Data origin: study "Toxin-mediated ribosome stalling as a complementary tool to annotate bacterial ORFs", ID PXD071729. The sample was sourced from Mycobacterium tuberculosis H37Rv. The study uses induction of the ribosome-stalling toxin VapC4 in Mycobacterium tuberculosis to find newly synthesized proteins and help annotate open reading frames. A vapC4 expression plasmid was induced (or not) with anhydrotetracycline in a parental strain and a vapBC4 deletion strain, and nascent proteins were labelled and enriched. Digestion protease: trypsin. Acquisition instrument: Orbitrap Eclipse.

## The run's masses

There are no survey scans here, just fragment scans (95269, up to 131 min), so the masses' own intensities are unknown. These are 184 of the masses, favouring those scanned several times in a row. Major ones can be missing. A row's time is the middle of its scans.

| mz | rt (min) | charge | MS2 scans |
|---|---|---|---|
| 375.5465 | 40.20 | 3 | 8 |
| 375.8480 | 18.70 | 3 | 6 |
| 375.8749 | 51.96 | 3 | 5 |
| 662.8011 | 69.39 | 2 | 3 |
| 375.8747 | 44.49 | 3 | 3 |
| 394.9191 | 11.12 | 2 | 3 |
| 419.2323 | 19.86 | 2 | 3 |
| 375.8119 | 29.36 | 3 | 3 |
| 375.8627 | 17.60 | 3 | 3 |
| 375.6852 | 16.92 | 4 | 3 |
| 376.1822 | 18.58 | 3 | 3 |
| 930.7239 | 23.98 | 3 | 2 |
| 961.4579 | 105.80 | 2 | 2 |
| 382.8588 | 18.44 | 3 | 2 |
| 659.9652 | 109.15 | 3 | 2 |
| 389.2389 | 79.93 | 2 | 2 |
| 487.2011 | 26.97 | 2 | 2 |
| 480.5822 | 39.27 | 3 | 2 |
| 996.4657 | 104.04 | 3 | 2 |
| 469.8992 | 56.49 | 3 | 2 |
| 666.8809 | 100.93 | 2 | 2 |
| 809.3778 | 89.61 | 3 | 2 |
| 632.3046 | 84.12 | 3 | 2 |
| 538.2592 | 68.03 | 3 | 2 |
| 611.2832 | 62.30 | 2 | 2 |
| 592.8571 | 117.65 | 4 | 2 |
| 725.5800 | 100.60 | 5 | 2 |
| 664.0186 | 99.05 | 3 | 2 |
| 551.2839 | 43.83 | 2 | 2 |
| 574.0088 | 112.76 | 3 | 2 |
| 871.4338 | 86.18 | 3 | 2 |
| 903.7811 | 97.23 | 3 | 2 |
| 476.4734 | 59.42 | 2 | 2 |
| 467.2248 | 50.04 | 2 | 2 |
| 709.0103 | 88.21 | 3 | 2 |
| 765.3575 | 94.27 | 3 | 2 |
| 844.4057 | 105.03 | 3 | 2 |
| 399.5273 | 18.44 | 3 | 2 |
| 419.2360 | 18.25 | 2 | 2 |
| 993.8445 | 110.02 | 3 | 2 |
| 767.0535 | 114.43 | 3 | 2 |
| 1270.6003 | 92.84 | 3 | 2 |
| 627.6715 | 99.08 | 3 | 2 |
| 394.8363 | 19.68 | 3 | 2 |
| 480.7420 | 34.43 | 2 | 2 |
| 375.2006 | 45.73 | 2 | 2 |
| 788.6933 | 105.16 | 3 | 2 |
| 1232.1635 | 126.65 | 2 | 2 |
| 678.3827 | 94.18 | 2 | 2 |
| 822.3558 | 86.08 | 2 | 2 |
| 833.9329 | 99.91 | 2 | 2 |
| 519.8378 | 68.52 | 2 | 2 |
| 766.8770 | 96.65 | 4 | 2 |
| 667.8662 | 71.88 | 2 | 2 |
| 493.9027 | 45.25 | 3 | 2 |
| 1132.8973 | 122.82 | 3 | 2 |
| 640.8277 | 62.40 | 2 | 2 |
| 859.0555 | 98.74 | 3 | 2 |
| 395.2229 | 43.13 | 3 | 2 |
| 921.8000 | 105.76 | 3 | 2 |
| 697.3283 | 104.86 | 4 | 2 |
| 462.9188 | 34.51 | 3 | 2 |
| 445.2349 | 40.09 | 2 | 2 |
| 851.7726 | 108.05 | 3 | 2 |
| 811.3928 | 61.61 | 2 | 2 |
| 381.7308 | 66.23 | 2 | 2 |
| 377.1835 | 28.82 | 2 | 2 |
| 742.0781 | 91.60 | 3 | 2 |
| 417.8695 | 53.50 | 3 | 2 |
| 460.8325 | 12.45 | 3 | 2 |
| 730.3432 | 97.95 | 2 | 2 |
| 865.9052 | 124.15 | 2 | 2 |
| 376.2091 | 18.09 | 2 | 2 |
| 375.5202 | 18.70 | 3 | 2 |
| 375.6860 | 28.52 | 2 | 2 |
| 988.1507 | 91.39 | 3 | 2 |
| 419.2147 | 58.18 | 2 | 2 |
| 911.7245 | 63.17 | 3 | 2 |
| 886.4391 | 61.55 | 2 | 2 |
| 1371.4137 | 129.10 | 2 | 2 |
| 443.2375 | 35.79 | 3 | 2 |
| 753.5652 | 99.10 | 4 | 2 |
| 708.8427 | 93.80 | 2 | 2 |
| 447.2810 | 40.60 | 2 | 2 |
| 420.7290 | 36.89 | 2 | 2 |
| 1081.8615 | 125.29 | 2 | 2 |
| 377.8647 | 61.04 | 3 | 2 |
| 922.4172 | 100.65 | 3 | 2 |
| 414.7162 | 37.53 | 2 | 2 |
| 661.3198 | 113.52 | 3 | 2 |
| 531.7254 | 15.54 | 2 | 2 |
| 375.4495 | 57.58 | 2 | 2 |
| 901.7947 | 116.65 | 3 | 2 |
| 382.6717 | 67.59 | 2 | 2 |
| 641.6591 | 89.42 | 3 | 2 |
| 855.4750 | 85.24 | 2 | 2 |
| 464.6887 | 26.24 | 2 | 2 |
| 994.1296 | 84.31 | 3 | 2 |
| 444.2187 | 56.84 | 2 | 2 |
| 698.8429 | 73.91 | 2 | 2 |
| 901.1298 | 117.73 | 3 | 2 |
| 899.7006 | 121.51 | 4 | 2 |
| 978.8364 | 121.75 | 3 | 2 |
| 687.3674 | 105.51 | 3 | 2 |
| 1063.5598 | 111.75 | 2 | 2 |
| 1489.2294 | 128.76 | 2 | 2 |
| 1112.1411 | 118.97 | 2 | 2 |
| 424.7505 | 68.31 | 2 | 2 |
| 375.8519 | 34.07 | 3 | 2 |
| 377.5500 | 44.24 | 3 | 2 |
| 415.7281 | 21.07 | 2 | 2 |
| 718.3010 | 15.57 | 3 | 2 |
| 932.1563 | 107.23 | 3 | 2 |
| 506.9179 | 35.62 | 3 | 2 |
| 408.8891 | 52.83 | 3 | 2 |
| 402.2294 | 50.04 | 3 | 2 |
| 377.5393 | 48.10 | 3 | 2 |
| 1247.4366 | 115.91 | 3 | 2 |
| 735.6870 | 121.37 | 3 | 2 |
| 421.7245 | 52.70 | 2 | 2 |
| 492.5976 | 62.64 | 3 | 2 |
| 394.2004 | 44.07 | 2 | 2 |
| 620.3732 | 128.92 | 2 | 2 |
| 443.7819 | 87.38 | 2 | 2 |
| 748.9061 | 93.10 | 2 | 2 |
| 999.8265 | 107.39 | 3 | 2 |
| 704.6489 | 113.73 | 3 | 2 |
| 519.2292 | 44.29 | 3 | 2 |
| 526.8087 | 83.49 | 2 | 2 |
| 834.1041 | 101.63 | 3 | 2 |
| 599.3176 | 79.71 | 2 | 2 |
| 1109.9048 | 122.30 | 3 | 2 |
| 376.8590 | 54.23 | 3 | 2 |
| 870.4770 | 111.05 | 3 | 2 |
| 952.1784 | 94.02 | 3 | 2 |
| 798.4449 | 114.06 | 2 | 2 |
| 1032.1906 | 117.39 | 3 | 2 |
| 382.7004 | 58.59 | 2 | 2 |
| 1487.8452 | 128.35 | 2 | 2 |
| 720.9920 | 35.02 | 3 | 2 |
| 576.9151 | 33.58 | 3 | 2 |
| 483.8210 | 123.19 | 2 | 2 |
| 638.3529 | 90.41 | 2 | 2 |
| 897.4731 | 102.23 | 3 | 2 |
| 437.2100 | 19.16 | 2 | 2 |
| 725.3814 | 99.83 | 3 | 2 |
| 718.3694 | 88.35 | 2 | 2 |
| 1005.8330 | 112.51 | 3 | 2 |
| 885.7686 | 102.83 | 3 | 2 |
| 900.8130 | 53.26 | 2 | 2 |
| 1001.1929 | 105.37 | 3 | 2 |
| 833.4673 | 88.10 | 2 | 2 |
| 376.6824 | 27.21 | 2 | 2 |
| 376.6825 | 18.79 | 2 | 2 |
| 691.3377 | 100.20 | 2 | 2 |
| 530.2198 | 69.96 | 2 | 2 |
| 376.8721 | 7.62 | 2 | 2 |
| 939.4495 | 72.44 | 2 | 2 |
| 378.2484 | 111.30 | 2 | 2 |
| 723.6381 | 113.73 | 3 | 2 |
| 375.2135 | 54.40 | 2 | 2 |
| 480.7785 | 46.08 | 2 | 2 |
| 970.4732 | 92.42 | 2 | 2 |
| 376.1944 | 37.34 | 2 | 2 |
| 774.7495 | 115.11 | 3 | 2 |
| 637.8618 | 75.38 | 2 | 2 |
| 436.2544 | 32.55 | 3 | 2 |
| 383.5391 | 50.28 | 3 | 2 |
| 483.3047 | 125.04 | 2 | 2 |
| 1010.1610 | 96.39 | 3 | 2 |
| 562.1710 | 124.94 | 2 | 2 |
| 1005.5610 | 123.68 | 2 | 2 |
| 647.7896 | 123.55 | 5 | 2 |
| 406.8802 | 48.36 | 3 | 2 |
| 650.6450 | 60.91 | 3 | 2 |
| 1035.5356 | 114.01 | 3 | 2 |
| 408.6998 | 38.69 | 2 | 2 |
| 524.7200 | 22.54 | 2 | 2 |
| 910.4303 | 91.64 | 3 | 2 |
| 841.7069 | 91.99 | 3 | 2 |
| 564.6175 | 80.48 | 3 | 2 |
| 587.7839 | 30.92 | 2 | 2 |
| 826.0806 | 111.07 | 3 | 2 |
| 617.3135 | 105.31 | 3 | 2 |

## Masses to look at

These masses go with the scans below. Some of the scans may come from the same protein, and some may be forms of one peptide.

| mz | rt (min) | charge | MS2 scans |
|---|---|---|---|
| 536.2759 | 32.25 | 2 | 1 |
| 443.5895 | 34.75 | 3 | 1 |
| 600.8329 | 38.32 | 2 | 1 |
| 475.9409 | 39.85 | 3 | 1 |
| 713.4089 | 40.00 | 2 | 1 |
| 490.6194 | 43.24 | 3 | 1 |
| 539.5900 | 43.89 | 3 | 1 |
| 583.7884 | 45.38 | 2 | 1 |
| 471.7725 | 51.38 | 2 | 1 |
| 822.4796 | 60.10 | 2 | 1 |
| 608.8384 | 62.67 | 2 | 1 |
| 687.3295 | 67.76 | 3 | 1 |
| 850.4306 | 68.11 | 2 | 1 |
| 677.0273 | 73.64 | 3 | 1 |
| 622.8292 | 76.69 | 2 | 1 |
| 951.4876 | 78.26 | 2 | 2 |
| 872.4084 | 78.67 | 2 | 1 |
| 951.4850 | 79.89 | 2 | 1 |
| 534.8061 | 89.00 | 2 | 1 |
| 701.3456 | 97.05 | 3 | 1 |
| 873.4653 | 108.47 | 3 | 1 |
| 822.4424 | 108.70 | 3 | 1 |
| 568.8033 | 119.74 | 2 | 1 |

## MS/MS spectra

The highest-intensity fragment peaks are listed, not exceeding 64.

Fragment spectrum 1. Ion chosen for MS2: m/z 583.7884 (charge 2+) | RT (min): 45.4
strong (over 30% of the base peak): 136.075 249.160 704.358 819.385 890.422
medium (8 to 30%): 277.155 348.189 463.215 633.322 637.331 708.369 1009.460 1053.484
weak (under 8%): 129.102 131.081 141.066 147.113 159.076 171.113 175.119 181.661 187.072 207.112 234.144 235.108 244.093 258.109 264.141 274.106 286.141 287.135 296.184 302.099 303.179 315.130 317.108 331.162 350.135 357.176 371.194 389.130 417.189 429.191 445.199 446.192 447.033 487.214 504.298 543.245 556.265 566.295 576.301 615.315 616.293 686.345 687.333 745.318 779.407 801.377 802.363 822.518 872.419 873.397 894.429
Assignments: [(147.11, "y1+ +K"), (234.14, "y2+ +S"), (576.30, "y5+ +LDN"), (633.32, "y6+ +G"), (890.42, "y9+ +ADA"), (1053.48, "y10+ +Y"), (277.16, "b2+ +LY"), (348.19, "b3+ +A"), (463.22, "b4+ +D"), (704.36, "b7+ +AGL"), (819.39, "b8+ +D"), (129.10, "y1-H2O+"), (331.16, "y3-NH3+"), (445.20, "y4-H2O+"), (446.19, "y4-NH3+"), (615.32, "y6-H2O+"), (616.29, "y6-NH3+"), (687.33, "y7-NH3+"), (802.36, "y8-NH3+"), (872.42, "y9-H2O+"), (873.40, "y9-NH3+"), (686.35, "b7-H2O+"), (801.38, "b8-H2O+"), (249.16, "a2+"), (159.08, "internal AD-CO"), (171.11, "internal GL"), (187.07, "internal AD"), (207.11, "internal YA-CO"), (235.11, "internal YA"), (244.09, "internal DAG"), (258.11, "internal ADA"), (286.14, "internal GLD"), (315.13, "internal ADAG"), (317.11, "internal DNS"), (350.14, "internal YAD"), (357.18, "internal DAGL"), (136.08, "imm Y")]
Plausible peptides:
#1 LYADAGLDNSK | high
Source protein: Putative thiosulfate sulfurtransferase (cysA1, P9WHF9)

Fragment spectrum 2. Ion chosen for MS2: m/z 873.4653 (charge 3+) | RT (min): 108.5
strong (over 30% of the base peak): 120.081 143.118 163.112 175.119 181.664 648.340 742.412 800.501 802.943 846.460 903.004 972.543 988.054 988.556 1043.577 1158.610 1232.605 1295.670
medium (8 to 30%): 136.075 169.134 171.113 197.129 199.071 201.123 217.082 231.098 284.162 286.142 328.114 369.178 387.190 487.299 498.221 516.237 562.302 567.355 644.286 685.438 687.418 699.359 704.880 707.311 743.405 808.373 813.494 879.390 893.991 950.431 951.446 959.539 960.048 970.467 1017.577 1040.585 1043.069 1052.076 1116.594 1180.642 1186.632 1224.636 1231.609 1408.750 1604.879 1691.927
Assignments: [(175.12, "y1+ +R"), (487.30, "y5+"), (687.42, "y7+ +SL"), (800.50, "y8+ +L"), (972.54, "y10+ +GD"), (1043.58, "y11+ +A"), (1158.61, "y12+ +D"), (1295.67, "y13+ +H"), (648.34, "y13++"), (1408.75, "y14+ +I"), (704.88, "y14++"), (1604.88, "y16+ +PV"), (802.94, "y16++"), (1691.93, "y17+ +S"), (846.46, "y17++"), (903.00, "y18++ +L"), (959.54, "y19++ +L"), (988.05, "y20++ +G"), (1052.08, "y21++ +Q"), (1116.59, "y22++ +E"), (1224.64, "y24++ +DT"), (171.11, "b2+ +AV"), (286.14, "b3+ +D"), (387.19, "b4+ +T"), (516.24, "b5+ +E"), (644.29, "b6+ +Q"), (893.99, "y18-H2O++"), (1043.07, "y21-H2O++"), (369.18, "b4-H2O+"), (498.22, "b5-H2O+"), (143.12, "a2+"), (169.13, "internal PV-CO"), (197.13, "internal PV"), (199.07, "internal DT-H2O"), (201.12, "internal LS"), (217.08, "internal DT"), (231.10, "internal TE"), (284.16, "internal SPV"), (562.30, "internal PVIHD"), (960.05, "y19++ isotope"), (988.56, "y20++ isotope")]
Plausible peptides:
#1 AVDTEQGLLSPVIHDAGDLSLAGLAR | high
Source protein: Dihydrolipoyllysine-residue acetyltransferase component of pyruvate dehydrogenase complex (dlaT, P9WIS7)

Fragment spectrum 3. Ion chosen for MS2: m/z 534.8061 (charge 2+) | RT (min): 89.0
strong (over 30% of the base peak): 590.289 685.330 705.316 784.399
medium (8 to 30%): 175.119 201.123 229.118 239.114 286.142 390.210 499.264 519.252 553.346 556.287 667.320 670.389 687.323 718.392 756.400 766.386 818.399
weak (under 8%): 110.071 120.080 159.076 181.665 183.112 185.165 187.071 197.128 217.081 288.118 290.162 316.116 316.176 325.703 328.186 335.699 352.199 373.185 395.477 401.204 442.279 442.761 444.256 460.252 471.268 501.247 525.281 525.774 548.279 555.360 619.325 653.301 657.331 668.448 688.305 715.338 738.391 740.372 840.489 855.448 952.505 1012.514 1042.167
Assignments: [(175.12, "y1+ +R"), (460.25, "y4+ +EVG"), (670.39, "y6+ +PL"), (335.70, "y6++"), (840.49, "y8+ +GI"), (229.12, "b2+ +DL"), (286.14, "b3+ +G"), (738.39, "b7+"), (201.12, "a2+")]
Plausible peptides:
#1 DLGIPLEVGR | low
#2 DLGIPIEVGR | low
Source protein: Protein PafB (pafB, P9WIM1)
Probable co-eluting peptide: HTIFGEVIDAESQR, 3+, precursor 534.60. Ions: b2+ 239.11, b3+ 352.20, y3+ 390.21, b4+ 499.26, y4+ 519.25, b5+ 556.29, y5+ 590.29, b6+ 685.33, y6+ 705.32, b7+ 784.40, y7+ 818.40, b9+ 1012.51

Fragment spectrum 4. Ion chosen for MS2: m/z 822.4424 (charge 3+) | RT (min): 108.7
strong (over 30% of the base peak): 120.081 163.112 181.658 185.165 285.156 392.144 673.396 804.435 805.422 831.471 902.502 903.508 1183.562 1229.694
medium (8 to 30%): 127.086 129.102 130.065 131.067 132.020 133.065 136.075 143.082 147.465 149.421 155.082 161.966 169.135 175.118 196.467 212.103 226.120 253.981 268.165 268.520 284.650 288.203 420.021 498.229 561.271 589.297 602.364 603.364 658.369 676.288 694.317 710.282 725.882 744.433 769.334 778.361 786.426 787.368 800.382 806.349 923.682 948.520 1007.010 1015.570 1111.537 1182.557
Assignments: [(175.12, "y1+ +R"), (288.20, "y2+ +L"), (602.36, "y6+"), (673.40, "y7+ +A"), (744.43, "y8+ +A"), (831.47, "y9+ +S"), (902.50, "y10+ +A"), (1015.57, "y11+ +I"), (143.08, "b2+ +AA"), (1111.54, "b12+"), (1182.56, "b13+ +A"), (805.42, "y18-NH3++"), (226.12, "internal GAP"), (268.17, "internal APV"), (603.36, "y6+ isotope"), (903.51, "y10+ isotope"), (1183.56, "b13+ isotope")]
Plausible peptides:
#1 AAGVDVDPLDTGAPVAIASAAAVSGLR selected as M+1 | fairly high
Source protein: Protein PafB (pafB, P9WIM1)

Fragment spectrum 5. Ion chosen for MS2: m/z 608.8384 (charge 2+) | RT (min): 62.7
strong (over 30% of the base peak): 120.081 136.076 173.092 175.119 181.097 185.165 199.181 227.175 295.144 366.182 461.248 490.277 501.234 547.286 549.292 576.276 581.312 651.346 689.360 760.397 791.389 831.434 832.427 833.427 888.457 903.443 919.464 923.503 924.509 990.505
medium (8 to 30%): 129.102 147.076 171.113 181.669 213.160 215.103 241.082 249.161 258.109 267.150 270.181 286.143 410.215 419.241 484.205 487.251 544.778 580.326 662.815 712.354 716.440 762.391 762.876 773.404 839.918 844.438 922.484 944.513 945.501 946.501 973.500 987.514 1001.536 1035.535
Assignments: [(147.08, "y1+ +Q"), (501.23, "y4+ +PQE"), (919.46, "y8+"), (990.51, "y9+ +A"), (227.18, "b2+ +IL"), (716.44, "b7+"), (258.11, "y2-H2O+"), (484.21, "y4-NH3+"), (199.18, "a2+")]
Plausible peptides:
#1 ILAPAHLPQEQ | low
Source protein: Putative thiosulfate sulfurtransferase (cysA1, P9WHF9), if the peptide is right

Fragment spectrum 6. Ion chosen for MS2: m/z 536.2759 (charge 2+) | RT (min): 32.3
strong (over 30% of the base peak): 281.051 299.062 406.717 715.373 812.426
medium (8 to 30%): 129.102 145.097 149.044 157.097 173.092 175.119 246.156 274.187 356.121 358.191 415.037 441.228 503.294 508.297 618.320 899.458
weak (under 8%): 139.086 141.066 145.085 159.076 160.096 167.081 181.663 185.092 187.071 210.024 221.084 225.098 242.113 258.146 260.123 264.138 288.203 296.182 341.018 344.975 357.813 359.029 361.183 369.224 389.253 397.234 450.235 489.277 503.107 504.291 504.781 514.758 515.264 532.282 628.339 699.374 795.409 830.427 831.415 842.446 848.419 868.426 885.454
Assignments: [(175.12, "y1+ +R"), (288.20, "y2+ +I"), (389.25, "y3+ +T"), (503.29, "y4+ +N"), (618.32, "y5+ +D"), (715.37, "y6+ +P"), (358.19, "y6++"), (812.43, "y7+ +P"), (406.72, "y7++"), (899.46, "y8+ +S"), (450.24, "y8++"), (173.09, "b2+ +TA"), (260.12, "b3+ +S"), (441.23, "y8-H2O++"), (242.11, "b3-H2O+"), (145.10, "a2+"), (141.07, "internal AS-H2O"), (157.10, "internal SP-CO"), (159.08, "internal AS"), (167.08, "internal SP-H2O"), (185.09, "internal SP")]
Plausible peptides:
#1 TASPPDNTIR | high
Source protein: Putative thiosulfate sulfurtransferase (cysA1, P9WHF9)

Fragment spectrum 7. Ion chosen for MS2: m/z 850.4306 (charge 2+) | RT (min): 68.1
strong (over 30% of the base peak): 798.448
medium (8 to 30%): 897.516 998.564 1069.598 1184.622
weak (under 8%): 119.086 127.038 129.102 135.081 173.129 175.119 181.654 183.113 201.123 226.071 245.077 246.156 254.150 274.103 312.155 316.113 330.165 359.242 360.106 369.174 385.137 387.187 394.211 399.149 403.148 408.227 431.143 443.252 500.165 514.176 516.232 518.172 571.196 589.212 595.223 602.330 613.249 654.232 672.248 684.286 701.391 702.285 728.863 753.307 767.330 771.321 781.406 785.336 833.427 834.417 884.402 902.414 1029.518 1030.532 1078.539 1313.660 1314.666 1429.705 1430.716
Assignments: [(175.12, "y1+ +R"), (246.16, "y2+ +A"), (359.24, "y3+ +L"), (602.33, "y6+ +GGE"), (701.39, "y7+ +V"), (798.45, "y8+ +P"), (897.52, "y9+ +V"), (998.56, "y10+ +T"), (1069.60, "y11+ +A"), (1184.62, "y12+ +D"), (1313.66, "y13+ +E"), (201.12, "b2+ +IS"), (387.19, "b4+ +AD"), (516.23, "b5+ +E"), (702.29, "b7+ +DA"), (902.41, "b9+ +TV"), (781.41, "y8-NH3+"), (183.11, "b2-H2O+"), (254.15, "b3-H2O+"), (369.17, "b4-H2O+"), (613.25, "b6-H2O+"), (684.29, "b7-H2O+"), (785.34, "b8-H2O+"), (884.40, "b9-H2O+"), (173.13, "a2+"), (245.08, "internal DE"), (274.10, "internal SAD"), (316.11, "internal ADE"), (360.11, "internal DED"), (403.15, "internal SADE"), (431.14, "internal ADED"), (1314.67, "y13+ isotope")]
Plausible peptides:
#1 ISADEDATVPVGGELAR | high
Source protein: Dihydrolipoyllysine-residue acetyltransferase component of pyruvate dehydrogenase complex (dlaT, P9WIS7)

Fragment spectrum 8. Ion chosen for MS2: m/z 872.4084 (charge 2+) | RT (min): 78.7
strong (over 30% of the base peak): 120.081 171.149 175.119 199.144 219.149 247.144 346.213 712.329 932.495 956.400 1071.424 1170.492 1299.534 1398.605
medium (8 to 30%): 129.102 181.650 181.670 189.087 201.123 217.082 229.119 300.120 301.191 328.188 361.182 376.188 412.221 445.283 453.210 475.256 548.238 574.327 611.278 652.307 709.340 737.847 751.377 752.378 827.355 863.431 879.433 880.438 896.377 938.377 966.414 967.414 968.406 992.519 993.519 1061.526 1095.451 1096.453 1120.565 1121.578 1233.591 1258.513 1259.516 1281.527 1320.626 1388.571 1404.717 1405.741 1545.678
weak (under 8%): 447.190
Assignments: [(175.12, "y1+ +R"), (453.21, "y3+ +YD"), (611.28, "y5+ +SA"), (712.33, "y6+ +T"), (827.36, "y7+ +D"), (956.40, "y8+ +E"), (1071.42, "y9+ +D"), (1170.49, "y10+ +V"), (1299.53, "y11+ +E"), (1398.61, "y12+ +V"), (1545.68, "y13+ +F"), (199.14, "b2+ +VV"), (346.21, "b3+ +F"), (445.28, "b4+ +V"), (574.33, "b5+ +E"), (938.38, "y8-H2O+"), (1281.53, "y11-H2O+"), (171.15, "a2+"), (189.09, "internal TS"), (201.12, "internal VE-CO"), (219.15, "internal VF-CO"), (229.12, "internal VE"), (247.14, "internal VF"), (328.19, "internal VEV"), (376.19, "internal FVE"), (475.26, "internal VFVE"), (120.08, "imm F")]
Plausible peptides:
#1 VVFVEVDEDTSAYDR | high
Source protein: Putative thiosulfate sulfurtransferase (cysA1, P9WHF9)
Probable co-eluting peptide: SETFTTADDNQPSVQIQVYQGER, 3+, precursor 871.74. Ions: b2+ 217.08, y3+ 361.18, y5+ 652.31, y6+ 751.38, y7+ 879.43, y8+ 992.52

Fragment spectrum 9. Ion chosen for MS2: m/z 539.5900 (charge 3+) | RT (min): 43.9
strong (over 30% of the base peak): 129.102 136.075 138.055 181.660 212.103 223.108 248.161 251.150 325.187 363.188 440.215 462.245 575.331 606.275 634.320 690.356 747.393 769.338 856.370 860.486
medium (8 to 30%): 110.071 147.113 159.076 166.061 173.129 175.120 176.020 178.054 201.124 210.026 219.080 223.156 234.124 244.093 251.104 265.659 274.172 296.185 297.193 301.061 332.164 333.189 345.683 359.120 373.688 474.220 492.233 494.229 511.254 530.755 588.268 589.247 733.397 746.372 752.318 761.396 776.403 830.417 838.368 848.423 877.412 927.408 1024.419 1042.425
Assignments: [(147.11, "y1+ +K"), (248.16, "y2+ +T"), (363.19, "y3+ +D"), (492.23, "y4+ +E"), (606.28, "y5+ +N"), (769.34, "y6+ +Y"), (856.37, "y7+ +S"), (927.41, "y8+ +A"), (1042.43, "y9+ +N[Deamidated]"), (251.15, "b2+ +IH"), (462.25, "b4+ +PN"), (575.33, "b5+ +I"), (690.36, "b6+ +N[Deamidated]"), (345.68, "b6++"), (761.40, "b7+ +A"), (848.42, "b8+ +S"), (129.10, "y1-H2O+"), (474.22, "y4-H2O+"), (588.27, "y5-H2O+"), (589.25, "y5-NH3+"), (752.32, "y6-NH3+"), (1024.42, "y9-H2O+"), (830.42, "b8-H2O+"), (223.16, "a2+"), (733.40, "a7+"), (159.08, "internal AS"), (212.10, "internal PN"), (223.11, "internal SY-CO"), (244.09, "internal NE"), (251.10, "internal SY"), (325.19, "internal PNI"), (359.12, "internal NED"), (440.22, "internal PNIN[Deamidated]"), (511.25, "internal PNIN[Deamidated]A"), (110.07, "imm H"), (136.08, "imm Y")]
Plausible peptides:
#1 IHPNIN[Deamidated]ASYNEDTK | high
Source protein: Dihydrolipoyllysine-residue acetyltransferase component of pyruvate dehydrogenase complex (dlaT, P9WIS7)

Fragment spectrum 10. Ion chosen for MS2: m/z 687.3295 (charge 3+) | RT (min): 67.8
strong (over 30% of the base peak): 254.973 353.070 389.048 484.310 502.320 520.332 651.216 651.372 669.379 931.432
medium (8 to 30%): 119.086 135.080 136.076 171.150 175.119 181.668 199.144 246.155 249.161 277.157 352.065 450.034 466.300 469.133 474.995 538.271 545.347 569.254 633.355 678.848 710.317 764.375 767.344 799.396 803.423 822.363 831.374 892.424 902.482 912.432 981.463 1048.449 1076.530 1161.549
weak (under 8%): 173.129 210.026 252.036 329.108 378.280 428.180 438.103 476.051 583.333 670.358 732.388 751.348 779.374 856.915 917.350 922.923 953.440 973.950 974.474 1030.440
Assignments: [(175.12, "y1+ +R"), (569.25, "y4+ +AYC[Carbamidomethyl]"), (912.43, "y7+ +ETI"), (799.40, "y14++"), (856.92, "y15++ +D"), (892.42, "y16++ +A"), (973.95, "y17++ +Y"), (277.16, "b2+ +LY"), (249.16, "a2+"), (136.08, "imm Y")]
Plausible peptides:
#1 LYADAGLDNSKETIAYC[Carbamidomethyl]R | fairly high
Source protein: Putative thiosulfate sulfurtransferase (cysA1, P9WHF9)

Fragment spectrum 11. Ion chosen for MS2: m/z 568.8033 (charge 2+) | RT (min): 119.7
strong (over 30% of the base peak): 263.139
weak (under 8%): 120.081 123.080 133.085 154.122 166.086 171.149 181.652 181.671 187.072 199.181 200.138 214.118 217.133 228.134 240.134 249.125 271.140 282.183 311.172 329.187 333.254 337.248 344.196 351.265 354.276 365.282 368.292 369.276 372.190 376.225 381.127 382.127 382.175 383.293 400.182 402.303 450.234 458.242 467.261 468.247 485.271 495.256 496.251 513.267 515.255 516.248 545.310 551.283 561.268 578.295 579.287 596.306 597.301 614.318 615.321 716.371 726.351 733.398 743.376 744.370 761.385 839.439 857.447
Assignments: [(166.09, "y1+ +F"), (263.14, "y2+ +P"), (376.23, "y3+ +L"), (187.07, "b2+ +EG"), (400.18, "b4+ +VN"), (513.27, "b5+ +L"), (614.32, "b6+ +T"), (761.39, "b7+ +F"), (382.18, "b4-H2O+"), (495.26, "b5-H2O+"), (596.31, "b6-H2O+"), (743.38, "b7-H2O+"), (857.45, "b8-NH3+"), (372.19, "a4+"), (485.27, "a5+"), (200.14, "internal NL-CO"), (214.12, "internal VN"), (228.13, "internal NL"), (249.13, "internal TF"), (271.14, "internal GVN"), (120.08, "imm F")]
Plausible peptides:
#1 EGVNLTFLPF | high
Source protein: Dihydrolipoyllysine-residue acetyltransferase component of pyruvate dehydrogenase complex (dlaT, P9WIS7)

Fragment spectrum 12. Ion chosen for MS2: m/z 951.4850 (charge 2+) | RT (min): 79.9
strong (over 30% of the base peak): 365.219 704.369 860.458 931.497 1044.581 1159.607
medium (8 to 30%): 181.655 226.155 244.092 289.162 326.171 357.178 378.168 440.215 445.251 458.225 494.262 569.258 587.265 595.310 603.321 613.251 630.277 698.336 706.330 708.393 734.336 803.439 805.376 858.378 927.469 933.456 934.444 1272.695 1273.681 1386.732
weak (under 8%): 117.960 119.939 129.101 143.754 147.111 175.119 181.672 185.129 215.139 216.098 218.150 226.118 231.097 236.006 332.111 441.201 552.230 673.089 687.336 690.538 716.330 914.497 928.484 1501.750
Assignments: [(175.12, "y1+ +R"), (289.16, "y3+ +GG"), (445.25, "y5+ +GV"), (603.32, "y7+ +GT"), (704.37, "y8+ +T"), (803.44, "y9+ +V"), (860.46, "y10+ +G"), (931.50, "y11+ +A"), (1044.58, "y12+ +L"), (1159.61, "y13+ +D"), (1272.70, "y14+ +I"), (1386.73, "y15+ +N"), (1501.75, "y16+ +N[Deamidated]"), (185.13, "b2+ +LA"), (630.28, "b6+"), (858.38, "b8+ +ID"), (687.34, "y8-NH3+"), (613.25, "b6-NH3+"), (216.10, "internal GTG"), (332.11, "internal SEN[Deamidated]"), (357.18, "internal DLAG")]
Plausible peptides:
#1 LASEN[Deamidated]NIDLAGVTGTGVGGR | fairly high
#2 LASENN[Deamidated]IDLAGVTGTGVGGR | very low
Source protein: Dihydrolipoyllysine-residue acetyltransferase component of pyruvate dehydrogenase complex (dlaT, P9WIS7)

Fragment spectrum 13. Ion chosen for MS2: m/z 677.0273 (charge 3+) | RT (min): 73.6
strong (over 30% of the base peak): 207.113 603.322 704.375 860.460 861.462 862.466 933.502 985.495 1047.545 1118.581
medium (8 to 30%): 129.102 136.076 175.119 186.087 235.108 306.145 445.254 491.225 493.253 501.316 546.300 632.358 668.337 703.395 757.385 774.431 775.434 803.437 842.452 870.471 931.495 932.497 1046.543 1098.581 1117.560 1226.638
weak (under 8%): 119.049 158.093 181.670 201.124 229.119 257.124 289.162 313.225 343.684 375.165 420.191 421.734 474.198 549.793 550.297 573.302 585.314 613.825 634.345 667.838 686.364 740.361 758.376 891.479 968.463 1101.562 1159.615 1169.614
Relative to scan 12, the neutral mass is about 127.10 Da heavier. Shared peaks include that scan's y3+, y5+, y7+, y8+, y9+, y10+, y11+ and y13+. Shifted by that mass: that scan's b6+ to 757.39 (b7+ here), b8+ to 985.50 (b9+ here).
Assignments: [(175.12, "y1+ +R"), (289.16, "y3+ +GG"), (445.25, "y5+ +GV"), (546.30, "y6+ +T"), (603.32, "y7+ +G"), (704.38, "y8+ +T"), (803.44, "y9+ +V"), (860.46, "y10+ +G"), (931.50, "y11+ +A"), (1159.62, "y13+ +DL"), (313.23, "b3+ +KLA"), (757.39, "b7+"), (870.47, "b8+ +I"), (985.50, "b9+ +D"), (493.25, "b9++"), (1098.58, "b10+ +L"), (549.79, "b10++"), (1169.61, "b11+ +A"), (585.31, "b11++"), (1226.64, "b12+ +G"), (613.83, "b12++"), (158.09, "y1-NH3+"), (686.36, "y8-H2O+"), (343.68, "y8-H2O++"), (842.45, "y10-H2O+"), (740.36, "b7-NH3+"), (968.46, "b9-NH3+"), (201.12, "internal VT"), (229.12, "internal ID"), (550.30, "b10++ isotope")]
Plausible peptides:
#1 KLASENNIDLAGVTGTGVGGR | high
Source protein: Dihydrolipoyllysine-residue acetyltransferase component of pyruvate dehydrogenase complex (dlaT, P9WIS7)
Probable co-eluting peptide: AYANASAAMNLVR, 2+, precursor 676.34. Ions: b2+ 235.11, b3+ 306.15, b4+ 420.19, b5+ 491.23, y4+ 501.32, y5+ 632.36, y6+ 703.40, y7+ 774.43, y8+ 861.46, y9+ 932.50, y10+ 1046.54

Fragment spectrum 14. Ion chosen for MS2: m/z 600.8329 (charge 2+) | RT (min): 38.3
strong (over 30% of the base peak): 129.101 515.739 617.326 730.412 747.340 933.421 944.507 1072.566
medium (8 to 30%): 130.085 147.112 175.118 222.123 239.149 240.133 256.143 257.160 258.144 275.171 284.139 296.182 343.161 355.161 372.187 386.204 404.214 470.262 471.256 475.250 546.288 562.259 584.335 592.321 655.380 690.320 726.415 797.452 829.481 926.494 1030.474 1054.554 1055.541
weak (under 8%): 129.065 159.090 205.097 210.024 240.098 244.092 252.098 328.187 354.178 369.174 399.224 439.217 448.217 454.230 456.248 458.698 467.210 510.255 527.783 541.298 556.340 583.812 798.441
Assignments: [(147.11, "y1+ +K"), (275.17, "y2+ +Q"), (404.21, "y3+ +E"), (475.25, "y4+ +A"), (546.29, "y5+ +A"), (617.33, "y6+ +A"), (730.41, "y7+ +L"), (829.48, "y8+ +V"), (944.51, "y9+ +D"), (1072.57, "y10+ +Q"), (257.16, "b2+ +KQ"), (372.19, "b3+ +D"), (471.26, "b4+ +V"), (584.34, "b5+ +L"), (655.38, "b6+ +A"), (328.19, "b6++"), (726.42, "b7+ +A"), (797.45, "b8+ +A"), (399.22, "b8++"), (926.49, "b9+ +E"), (1054.55, "b10+ +Q"), (527.78, "b10++"), (129.10, "y1-H2O+"), (130.09, "y1-NH3+"), (258.14, "y2-NH3+"), (386.20, "y3-H2O+"), (1055.54, "y10-NH3+"), (239.15, "b2-H2O+"), (240.13, "b2-NH3+"), (354.18, "b3-H2O+"), (355.16, "b3-NH3+"), (454.23, "b4-NH3+"), (592.32, "parent-NH3++"), (244.09, "internal QD"), (343.16, "internal QDV"), (456.25, "internal QDVL")]
Plausible peptides:
#1 KQDVLAAAEQK | high
Source protein: Dihydrolipoyllysine-residue acetyltransferase component of pyruvate dehydrogenase complex (dlaT, P9WIS7)
Probable co-eluting peptide: GNPWGQNASDR, 2+, precursor 601.27. Ions: y1+ 175.12, y4+ 448.22, y5+ 562.26, y6+ 690.32, y7+ 747.34, y8+ 933.42, y9+ 1030.47

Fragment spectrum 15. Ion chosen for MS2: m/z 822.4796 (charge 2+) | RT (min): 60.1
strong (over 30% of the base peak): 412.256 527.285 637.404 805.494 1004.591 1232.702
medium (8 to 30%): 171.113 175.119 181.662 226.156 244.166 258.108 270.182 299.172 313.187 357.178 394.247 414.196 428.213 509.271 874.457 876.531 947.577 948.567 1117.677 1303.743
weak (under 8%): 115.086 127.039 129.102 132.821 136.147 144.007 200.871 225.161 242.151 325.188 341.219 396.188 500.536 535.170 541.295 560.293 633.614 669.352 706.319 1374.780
Assignments: [(244.17, "y2+ +PK"), (637.40, "y6+"), (805.49, "y8+ +PA"), (876.53, "y9+ +A"), (947.58, "y10+ +A"), (1004.59, "y11+ +G"), (1117.68, "y12+ +I"), (1303.74, "y14+ +AD"), (1374.78, "y15+ +A"), (171.11, "b2+ +IG"), (270.18, "b3+ +V"), (341.22, "b4+ +A"), (412.26, "b5+ +A"), (527.29, "b6+ +D"), (1232.70, "b14+"), (129.10, "y1-H2O+"), (226.16, "y2-H2O+"), (394.25, "b5-H2O+"), (509.27, "b6-H2O+"), (242.15, "internal VAA"), (258.11, "internal AAD"), (299.17, "internal GVAA"), (313.19, "internal IGAA"), (357.18, "internal VAAD")]
Plausible peptides:
#1 IGVAADIGAAPAPKPAPK | high
Source protein: Dihydrolipoyllysine-residue acetyltransferase component of pyruvate dehydrogenase complex (dlaT, P9WIS7)

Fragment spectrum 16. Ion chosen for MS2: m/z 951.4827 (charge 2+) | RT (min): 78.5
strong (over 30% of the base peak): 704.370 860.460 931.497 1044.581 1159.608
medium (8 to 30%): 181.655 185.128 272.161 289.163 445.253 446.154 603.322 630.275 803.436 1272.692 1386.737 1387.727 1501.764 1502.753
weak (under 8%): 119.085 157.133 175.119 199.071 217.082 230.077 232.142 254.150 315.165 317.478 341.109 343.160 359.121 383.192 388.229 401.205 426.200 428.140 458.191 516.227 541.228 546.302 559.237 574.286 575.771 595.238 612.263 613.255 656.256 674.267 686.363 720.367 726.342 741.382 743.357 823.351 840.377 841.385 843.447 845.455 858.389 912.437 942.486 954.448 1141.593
The same precursor as scan 12. Shared peaks include scan 12's y9+, y10+, y11+, y12+, y13+, y14+, y15+ and y16+.
Assignments: [(175.12, "y1+ +R"), (232.14, "y2+ +G"), (289.16, "y3+ +G"), (388.23, "y4+ +V"), (445.25, "y5+ +G"), (546.30, "y6+ +T"), (603.32, "y7+ +G"), (704.37, "y8+ +T"), (803.44, "y9+ +V"), (860.46, "y10+ +G"), (931.50, "y11+ +A"), (1044.58, "y12+ +L"), (1159.61, "y13+ +D"), (1272.69, "y14+ +I"), (1386.74, "y15+ +N"), (1501.76, "y16+ +N[Deamidated]"), (185.13, "b2+ +LA"), (272.16, "b3+ +S"), (401.21, "b4+ +E"), (516.23, "b5+ +N[Deamidated]"), (630.28, "b6+ +N"), (743.36, "b7+ +I"), (858.39, "b8+ +D"), (686.36, "y8-H2O+"), (1141.59, "y13-H2O+"), (254.15, "b3-H2O+"), (383.19, "b4-H2O+"), (612.26, "b6-H2O+"), (613.26, "b6-NH3+"), (840.38, "b8-H2O+"), (954.45, "b9-NH3+"), (157.13, "a2+"), (942.49, "parent-H2O++"), (199.07, "internal SE-H2O"), (217.08, "internal SE"), (230.08, "internal N[Deamidated]N"), (315.17, "internal GVTG"), (341.11, "internal EN[Deamidated]N-H2O"), (343.16, "internal N[Deamidated]NI"), (359.12, "internal EN[Deamidated]N"), (446.15, "internal SEN[Deamidated]N"), (458.19, "internal N[Deamidated]NID")]
Plausible peptides:
#1 LASEN[Deamidated]NIDLAGVTGTGVGGR | fairly high
#2 LASENN[Deamidated]IDLAGVTGTGVGGR | very low
Source protein: Dihydrolipoyllysine-residue acetyltransferase component of pyruvate dehydrogenase complex (dlaT, P9WIS7)

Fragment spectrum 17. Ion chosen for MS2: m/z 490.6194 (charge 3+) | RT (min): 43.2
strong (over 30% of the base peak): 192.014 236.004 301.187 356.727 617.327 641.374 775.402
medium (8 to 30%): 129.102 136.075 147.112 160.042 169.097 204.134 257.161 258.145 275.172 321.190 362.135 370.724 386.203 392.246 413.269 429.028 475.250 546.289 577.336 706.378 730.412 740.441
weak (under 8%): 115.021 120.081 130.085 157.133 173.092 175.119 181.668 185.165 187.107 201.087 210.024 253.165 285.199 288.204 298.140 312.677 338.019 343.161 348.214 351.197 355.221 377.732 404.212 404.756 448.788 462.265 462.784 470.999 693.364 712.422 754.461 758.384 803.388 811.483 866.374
Against scan 14, the neutral mass is about 269.19 Da heavier. Recurring here: scan 14's y1+, y2+, y3+, y4+, y5+, y6+ and y7+. Shifted by that mass, divided by the ion's charge: that scan's b3+ to 641.37 (b5+ here), b4+ to 740.44 (b6+ here), b6++ to 462.78 (b8++ here).
Assignments: [(147.11, "y1+ +K"), (275.17, "y2+ +Q"), (404.21, "y3+ +E"), (475.25, "y4+ +A"), (546.29, "y5+ +A"), (617.33, "y6+ +A"), (730.41, "y7+ +L"), (641.37, "b5+"), (321.19, "b5++"), (740.44, "b6+ +V"), (370.72, "b6++"), (462.78, "b8++ +LA"), (129.10, "y1-H2O+"), (130.09, "y1-NH3+"), (257.16, "y2-H2O+"), (258.15, "y2-NH3+"), (386.20, "y3-H2O+"), (253.17, "b2-NH3+"), (312.68, "b5-NH3++"), (343.16, "internal QDV")]
Plausible peptides:
#1 IRKQDVLAAAEQK | high
Source protein: Dihydrolipoyllysine-residue acetyltransferase component of pyruvate dehydrogenase complex (dlaT, P9WIS7)

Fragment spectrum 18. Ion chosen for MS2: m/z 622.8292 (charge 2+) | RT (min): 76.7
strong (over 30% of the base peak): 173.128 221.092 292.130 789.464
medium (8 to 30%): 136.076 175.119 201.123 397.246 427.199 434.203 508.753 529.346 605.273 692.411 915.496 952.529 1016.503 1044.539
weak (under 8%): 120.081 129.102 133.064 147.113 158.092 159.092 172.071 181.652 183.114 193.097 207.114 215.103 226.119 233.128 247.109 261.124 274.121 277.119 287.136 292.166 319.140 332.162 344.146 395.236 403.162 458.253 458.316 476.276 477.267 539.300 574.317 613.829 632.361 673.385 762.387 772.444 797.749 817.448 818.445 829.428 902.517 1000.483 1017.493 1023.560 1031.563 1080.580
Assignments: [(147.11, "y1+ +K"), (476.28, "y4+ +VTE"), (632.36, "y6+ +GV"), (818.45, "y7+ +W"), (915.50, "y8+ +P"), (458.25, "y8++"), (1044.54, "y9+ +E"), (201.12, "b2+ +TV"), (129.10, "y1-H2O+"), (183.11, "b2-H2O+"), (173.13, "a2+"), (613.83, "parent-H2O++"), (159.09, "imm W")]
Plausible peptides:
#1 TVEPWGVVTEK | fairly high
Source protein: Protein PafB (pafB, P9WIM1)
Probable co-eluting peptide: YGAYPYAIAVR, 2+, precursor 622.33. Ions: y1+ 175.12, b2+ 221.09, b3+ 292.13, y5+ 529.35, y6+ 692.41, y7+ 789.46, y8+ 952.53, y9+ 1023.56, y10+ 1080.58

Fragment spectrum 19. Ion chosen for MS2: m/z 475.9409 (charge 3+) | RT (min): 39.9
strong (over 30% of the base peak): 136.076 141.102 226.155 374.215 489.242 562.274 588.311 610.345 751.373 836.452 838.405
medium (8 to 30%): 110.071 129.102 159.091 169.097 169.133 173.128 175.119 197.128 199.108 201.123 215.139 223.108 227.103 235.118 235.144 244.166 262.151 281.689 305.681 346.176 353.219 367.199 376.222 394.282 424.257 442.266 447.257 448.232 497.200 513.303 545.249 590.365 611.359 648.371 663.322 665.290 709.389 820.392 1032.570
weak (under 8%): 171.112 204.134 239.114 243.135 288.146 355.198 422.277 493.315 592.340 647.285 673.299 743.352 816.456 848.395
Assignments: [(244.17, "y2+ +PK"), (442.27, "y4+ +PT"), (513.30, "y5+ +A"), (305.68, "y6++ +P"), (836.45, "y8+ +PE"), (1032.57, "y10+ +PV"), (169.10, "b2+ +PA"), (590.37, "b6+"), (816.46, "b8+ +PE"), (129.10, "y1-H2O+"), (226.16, "y2-H2O+"), (424.26, "y4-H2O+"), (592.34, "y6-H2O+"), (141.10, "a2+"), (367.20, "internal PAPT"), (422.28, "internal PKPV"), (648.37, "internal PKPVPE")]
Plausible peptides:
#1 PAPKPVPEPAPTPK | high
Source protein: Dihydrolipoyllysine-residue acetyltransferase component of pyruvate dehydrogenase complex (dlaT, P9WIS7)

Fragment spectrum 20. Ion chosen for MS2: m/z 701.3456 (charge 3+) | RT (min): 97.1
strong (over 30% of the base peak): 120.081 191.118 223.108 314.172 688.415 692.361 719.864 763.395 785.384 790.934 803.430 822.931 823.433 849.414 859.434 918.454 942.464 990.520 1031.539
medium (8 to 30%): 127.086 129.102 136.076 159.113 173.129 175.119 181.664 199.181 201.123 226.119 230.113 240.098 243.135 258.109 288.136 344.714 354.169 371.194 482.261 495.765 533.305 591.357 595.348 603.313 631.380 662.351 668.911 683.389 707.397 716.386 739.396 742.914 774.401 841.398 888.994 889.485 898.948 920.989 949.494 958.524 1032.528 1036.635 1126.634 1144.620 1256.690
Assignments: [(175.12, "y1+ +R"), (533.31, "y5+"), (662.35, "y6+ +E"), (763.40, "y7+ +T"), (949.49, "y9+ +SV"), (719.86, "y14++"), (785.38, "y15++ +M"), (849.41, "y16++ +Q"), (898.95, "y17++ +V"), (942.46, "y18++ +S"), (288.14, "b3-H2O+"), (191.12, "a2+"), (120.08, "imm F")]
Plausible peptides:
#1 AFSVQMPALGESVTEGTVTR and a sodium ion in place of a proton (+21.982 Da), position not fixed by the fragments | fairly high
Source protein: Dihydrolipoyllysine-residue acetyltransferase component of pyruvate dehydrogenase complex (dlaT, P9WIS7)

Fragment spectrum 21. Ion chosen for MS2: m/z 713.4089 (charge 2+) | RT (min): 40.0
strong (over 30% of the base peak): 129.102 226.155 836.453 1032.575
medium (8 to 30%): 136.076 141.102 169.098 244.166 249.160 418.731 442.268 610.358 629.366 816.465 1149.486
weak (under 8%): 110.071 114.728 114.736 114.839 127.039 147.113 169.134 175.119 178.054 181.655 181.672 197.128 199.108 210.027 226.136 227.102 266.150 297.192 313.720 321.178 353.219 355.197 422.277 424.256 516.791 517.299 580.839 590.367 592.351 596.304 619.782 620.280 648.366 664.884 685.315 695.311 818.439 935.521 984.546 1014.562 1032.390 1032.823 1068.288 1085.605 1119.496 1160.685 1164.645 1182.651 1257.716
Same neutral mass as scan 19, in a different charge state and at about the same time. Recurring here: scan 19's b2+, b6+, b8+, y2+, y4+, y8+ and y10+.
Assignments: [(147.11, "y1+ +K"), (244.17, "y2+ +P"), (442.27, "y4+ +PT"), (610.36, "y6+ +PA"), (836.45, "y8+ +PE"), (418.73, "y8++"), (935.52, "y9+ +V"), (1032.58, "y10+ +P"), (516.79, "y10++"), (580.84, "y11++ +K"), (1257.72, "y12+ +P"), (629.37, "y12++"), (664.88, "y13++ +A"), (169.10, "b2+ +PA"), (266.15, "b3+ +P"), (590.37, "b6+ +KPV"), (816.47, "b8+ +PE"), (984.55, "b10+ +PA"), (1182.65, "b12+ +PT"), (129.10, "y1-H2O+"), (226.16, "y2-H2O+"), (424.26, "y4-H2O+"), (592.35, "y6-H2O+"), (818.44, "y8-H2O+"), (1014.56, "y10-H2O+"), (1164.65, "b12-H2O+"), (141.10, "a2+"), (169.13, "internal PV-CO"), (197.13, "internal PV"), (199.11, "internal PT"), (227.10, "internal PE"), (297.19, "internal APK"), (422.28, "internal PKPV")]
Plausible peptides:
#1 PAPKPVPEPAPTPK | high
Source protein: Dihydrolipoyllysine-residue acetyltransferase component of pyruvate dehydrogenase complex (dlaT, P9WIS7)

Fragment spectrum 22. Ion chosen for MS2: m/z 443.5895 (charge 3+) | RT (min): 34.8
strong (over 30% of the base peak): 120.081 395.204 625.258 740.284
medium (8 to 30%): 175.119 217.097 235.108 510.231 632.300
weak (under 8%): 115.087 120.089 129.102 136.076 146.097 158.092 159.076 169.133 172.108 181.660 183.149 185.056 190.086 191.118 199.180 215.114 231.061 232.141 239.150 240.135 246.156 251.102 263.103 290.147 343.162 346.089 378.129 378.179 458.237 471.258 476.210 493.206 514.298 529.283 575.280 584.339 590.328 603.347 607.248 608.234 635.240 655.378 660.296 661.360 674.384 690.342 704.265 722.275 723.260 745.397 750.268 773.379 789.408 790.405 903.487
Relative to scan 14, this peptide measures about 128.10 Da heavier. The peaks in common include that scan's b4+, b5+ and b6+. Shifted by that mass: that scan's y4+ to 603.35 (y5+ here), y5+ to 674.38 (y6+ here).
Assignments: [(603.35, "y5+"), (674.38, "y6+ +A"), (471.26, "b4+"), (584.34, "b5+ +L"), (655.38, "b6+ +A"), (129.10, "y1-H2O+"), (514.30, "y4-H2O+"), (239.15, "b2-H2O+"), (240.14, "b2-NH3+"), (120.08, "b2-H2O++"), (343.16, "internal QDV")]
Plausible peptides:
#1 KQDVLAAAEQKK | fairly high
Source protein: Dihydrolipoyllysine-residue acetyltransferase component of pyruvate dehydrogenase complex (dlaT, P9WIS7)
Probable co-eluting peptide: FDDDYGR, 2+, precursor 444.18. Ions: y1+ 175.12, y2+ 232.14, b2+ 263.10, b3+ 378.13, y3+ 395.20, y4+ 510.23, y5+ 625.26, y6+ 740.28

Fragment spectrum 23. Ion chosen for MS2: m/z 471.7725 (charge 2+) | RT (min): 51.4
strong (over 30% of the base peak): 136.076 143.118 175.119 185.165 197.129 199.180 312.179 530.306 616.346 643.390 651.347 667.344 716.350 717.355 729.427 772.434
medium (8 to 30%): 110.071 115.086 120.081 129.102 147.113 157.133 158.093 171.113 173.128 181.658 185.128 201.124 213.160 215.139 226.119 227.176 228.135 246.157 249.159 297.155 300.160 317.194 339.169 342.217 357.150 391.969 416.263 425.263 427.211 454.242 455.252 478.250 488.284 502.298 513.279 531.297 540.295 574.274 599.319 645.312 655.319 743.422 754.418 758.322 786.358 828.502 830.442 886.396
Assignments: [(175.12, "y1+ +R"), (246.16, "y2+ +A"), (317.19, "y3+ +A"), (416.26, "y4+ +V"), (530.31, "y5+ +N"), (643.39, "y6+ +L"), (772.43, "y7+ +E"), (171.11, "b2+ +AV"), (158.09, "y1-NH3+"), (513.28, "y5-NH3+"), (754.42, "y7-H2O+"), (143.12, "a2+")]
Plausible peptides:
#1 AVELNVAAR | high
Source protein: Anti-sigma-F factor RsbW (rsbW, P9WGX7)
Probable co-eluting peptide: IVINNQLK, 2+, precursor 471.29. Ions: y1+ 147.11, b2+ 213.16, y4+ 502.30, y5+ 616.35, y6+ 729.43, y7+ 828.50

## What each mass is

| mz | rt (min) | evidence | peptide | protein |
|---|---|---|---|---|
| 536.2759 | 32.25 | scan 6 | TASPPDNTIR | cysA1 |
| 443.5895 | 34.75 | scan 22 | KQDVLAAAEQKK | dlaT |
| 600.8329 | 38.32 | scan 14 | KQDVLAAAEQK | dlaT |
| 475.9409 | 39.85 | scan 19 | PAPKPVPEPAPTPK | dlaT |
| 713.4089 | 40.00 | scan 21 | PAPKPVPEPAPTPK | dlaT |
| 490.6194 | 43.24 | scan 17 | IRKQDVLAAAEQK | dlaT |
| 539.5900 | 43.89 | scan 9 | IHPNIN[Deamidated]ASYNEDTK | dlaT |
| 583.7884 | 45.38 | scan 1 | LYADAGLDNSK | cysA1 |
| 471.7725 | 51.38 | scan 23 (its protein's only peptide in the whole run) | AVELNVAAR | rsbW (rests on one peptide) |
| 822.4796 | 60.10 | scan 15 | IGVAADIGAAPAPKPAPK | dlaT |
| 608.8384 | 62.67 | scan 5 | ILAPAHLPQEQ (uncertain) | cysA1, if the peptide is right |
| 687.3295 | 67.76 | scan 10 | LYADAGLDNSKETIAYC[Carbamidomethyl]R | cysA1 |
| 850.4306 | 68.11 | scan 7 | ISADEDATVPVGGELAR | dlaT |
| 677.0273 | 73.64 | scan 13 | KLASENNIDLAGVTGTGVGGR | dlaT |
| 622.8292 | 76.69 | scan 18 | TVEPWGVVTEK | pafB |
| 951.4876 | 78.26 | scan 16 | LASEN[Deamidated]NIDLAGVTGTGVGGR (site uncertain) | dlaT |
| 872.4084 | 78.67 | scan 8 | VVFVEVDEDTSAYDR | cysA1 |
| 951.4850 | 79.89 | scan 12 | LASEN[Deamidated]NIDLAGVTGTGVGGR (site uncertain) | dlaT |
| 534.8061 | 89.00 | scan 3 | DLGIPLEVGR (I or L uncertain) | pafB |
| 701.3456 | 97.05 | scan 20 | AFSVQMPALGESVTEGTVTR + a sodium ion in place of a proton (+21.982 Da) (site open) | dlaT |
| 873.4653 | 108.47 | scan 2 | AVDTEQGLLSPVIHDAGDLSLAGLAR | dlaT |
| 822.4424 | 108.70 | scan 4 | AAGVDVDPLDTGAPVAIASAAAVSGLR selected as M+1 | pafB |
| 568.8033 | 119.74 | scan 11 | EGVNLTFLPF | dlaT |

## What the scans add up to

- Scans 1, 6, 8 and 10: 4 peptides of Putative thiosulfate sulfurtransferase (cysA1, P9WHF9). These scans cover residues 22-36, 136-145 and 217-234 of its 277 residues. Scan 5 may belong here too.
- Scans 2, 7, 9, 11, 12, 13, 14, 15, 16, 17, 19, 20, 21 and 22: 12 peptides of Dihydrolipoyllysine-residue acetyltransferase component of pyruvate dehydrogenase complex (dlaT, P9WIS7). These scans cover residues 2-21, 178-222, 250-284, 368-377, 388-401 and 414-439 of its 553 residues.
- Scans 3, 4 and 18: 3 peptides of Protein PafB (pafB, P9WIM1). These scans cover residues 57-66, 123-149 and 184-194 of its 332 residues.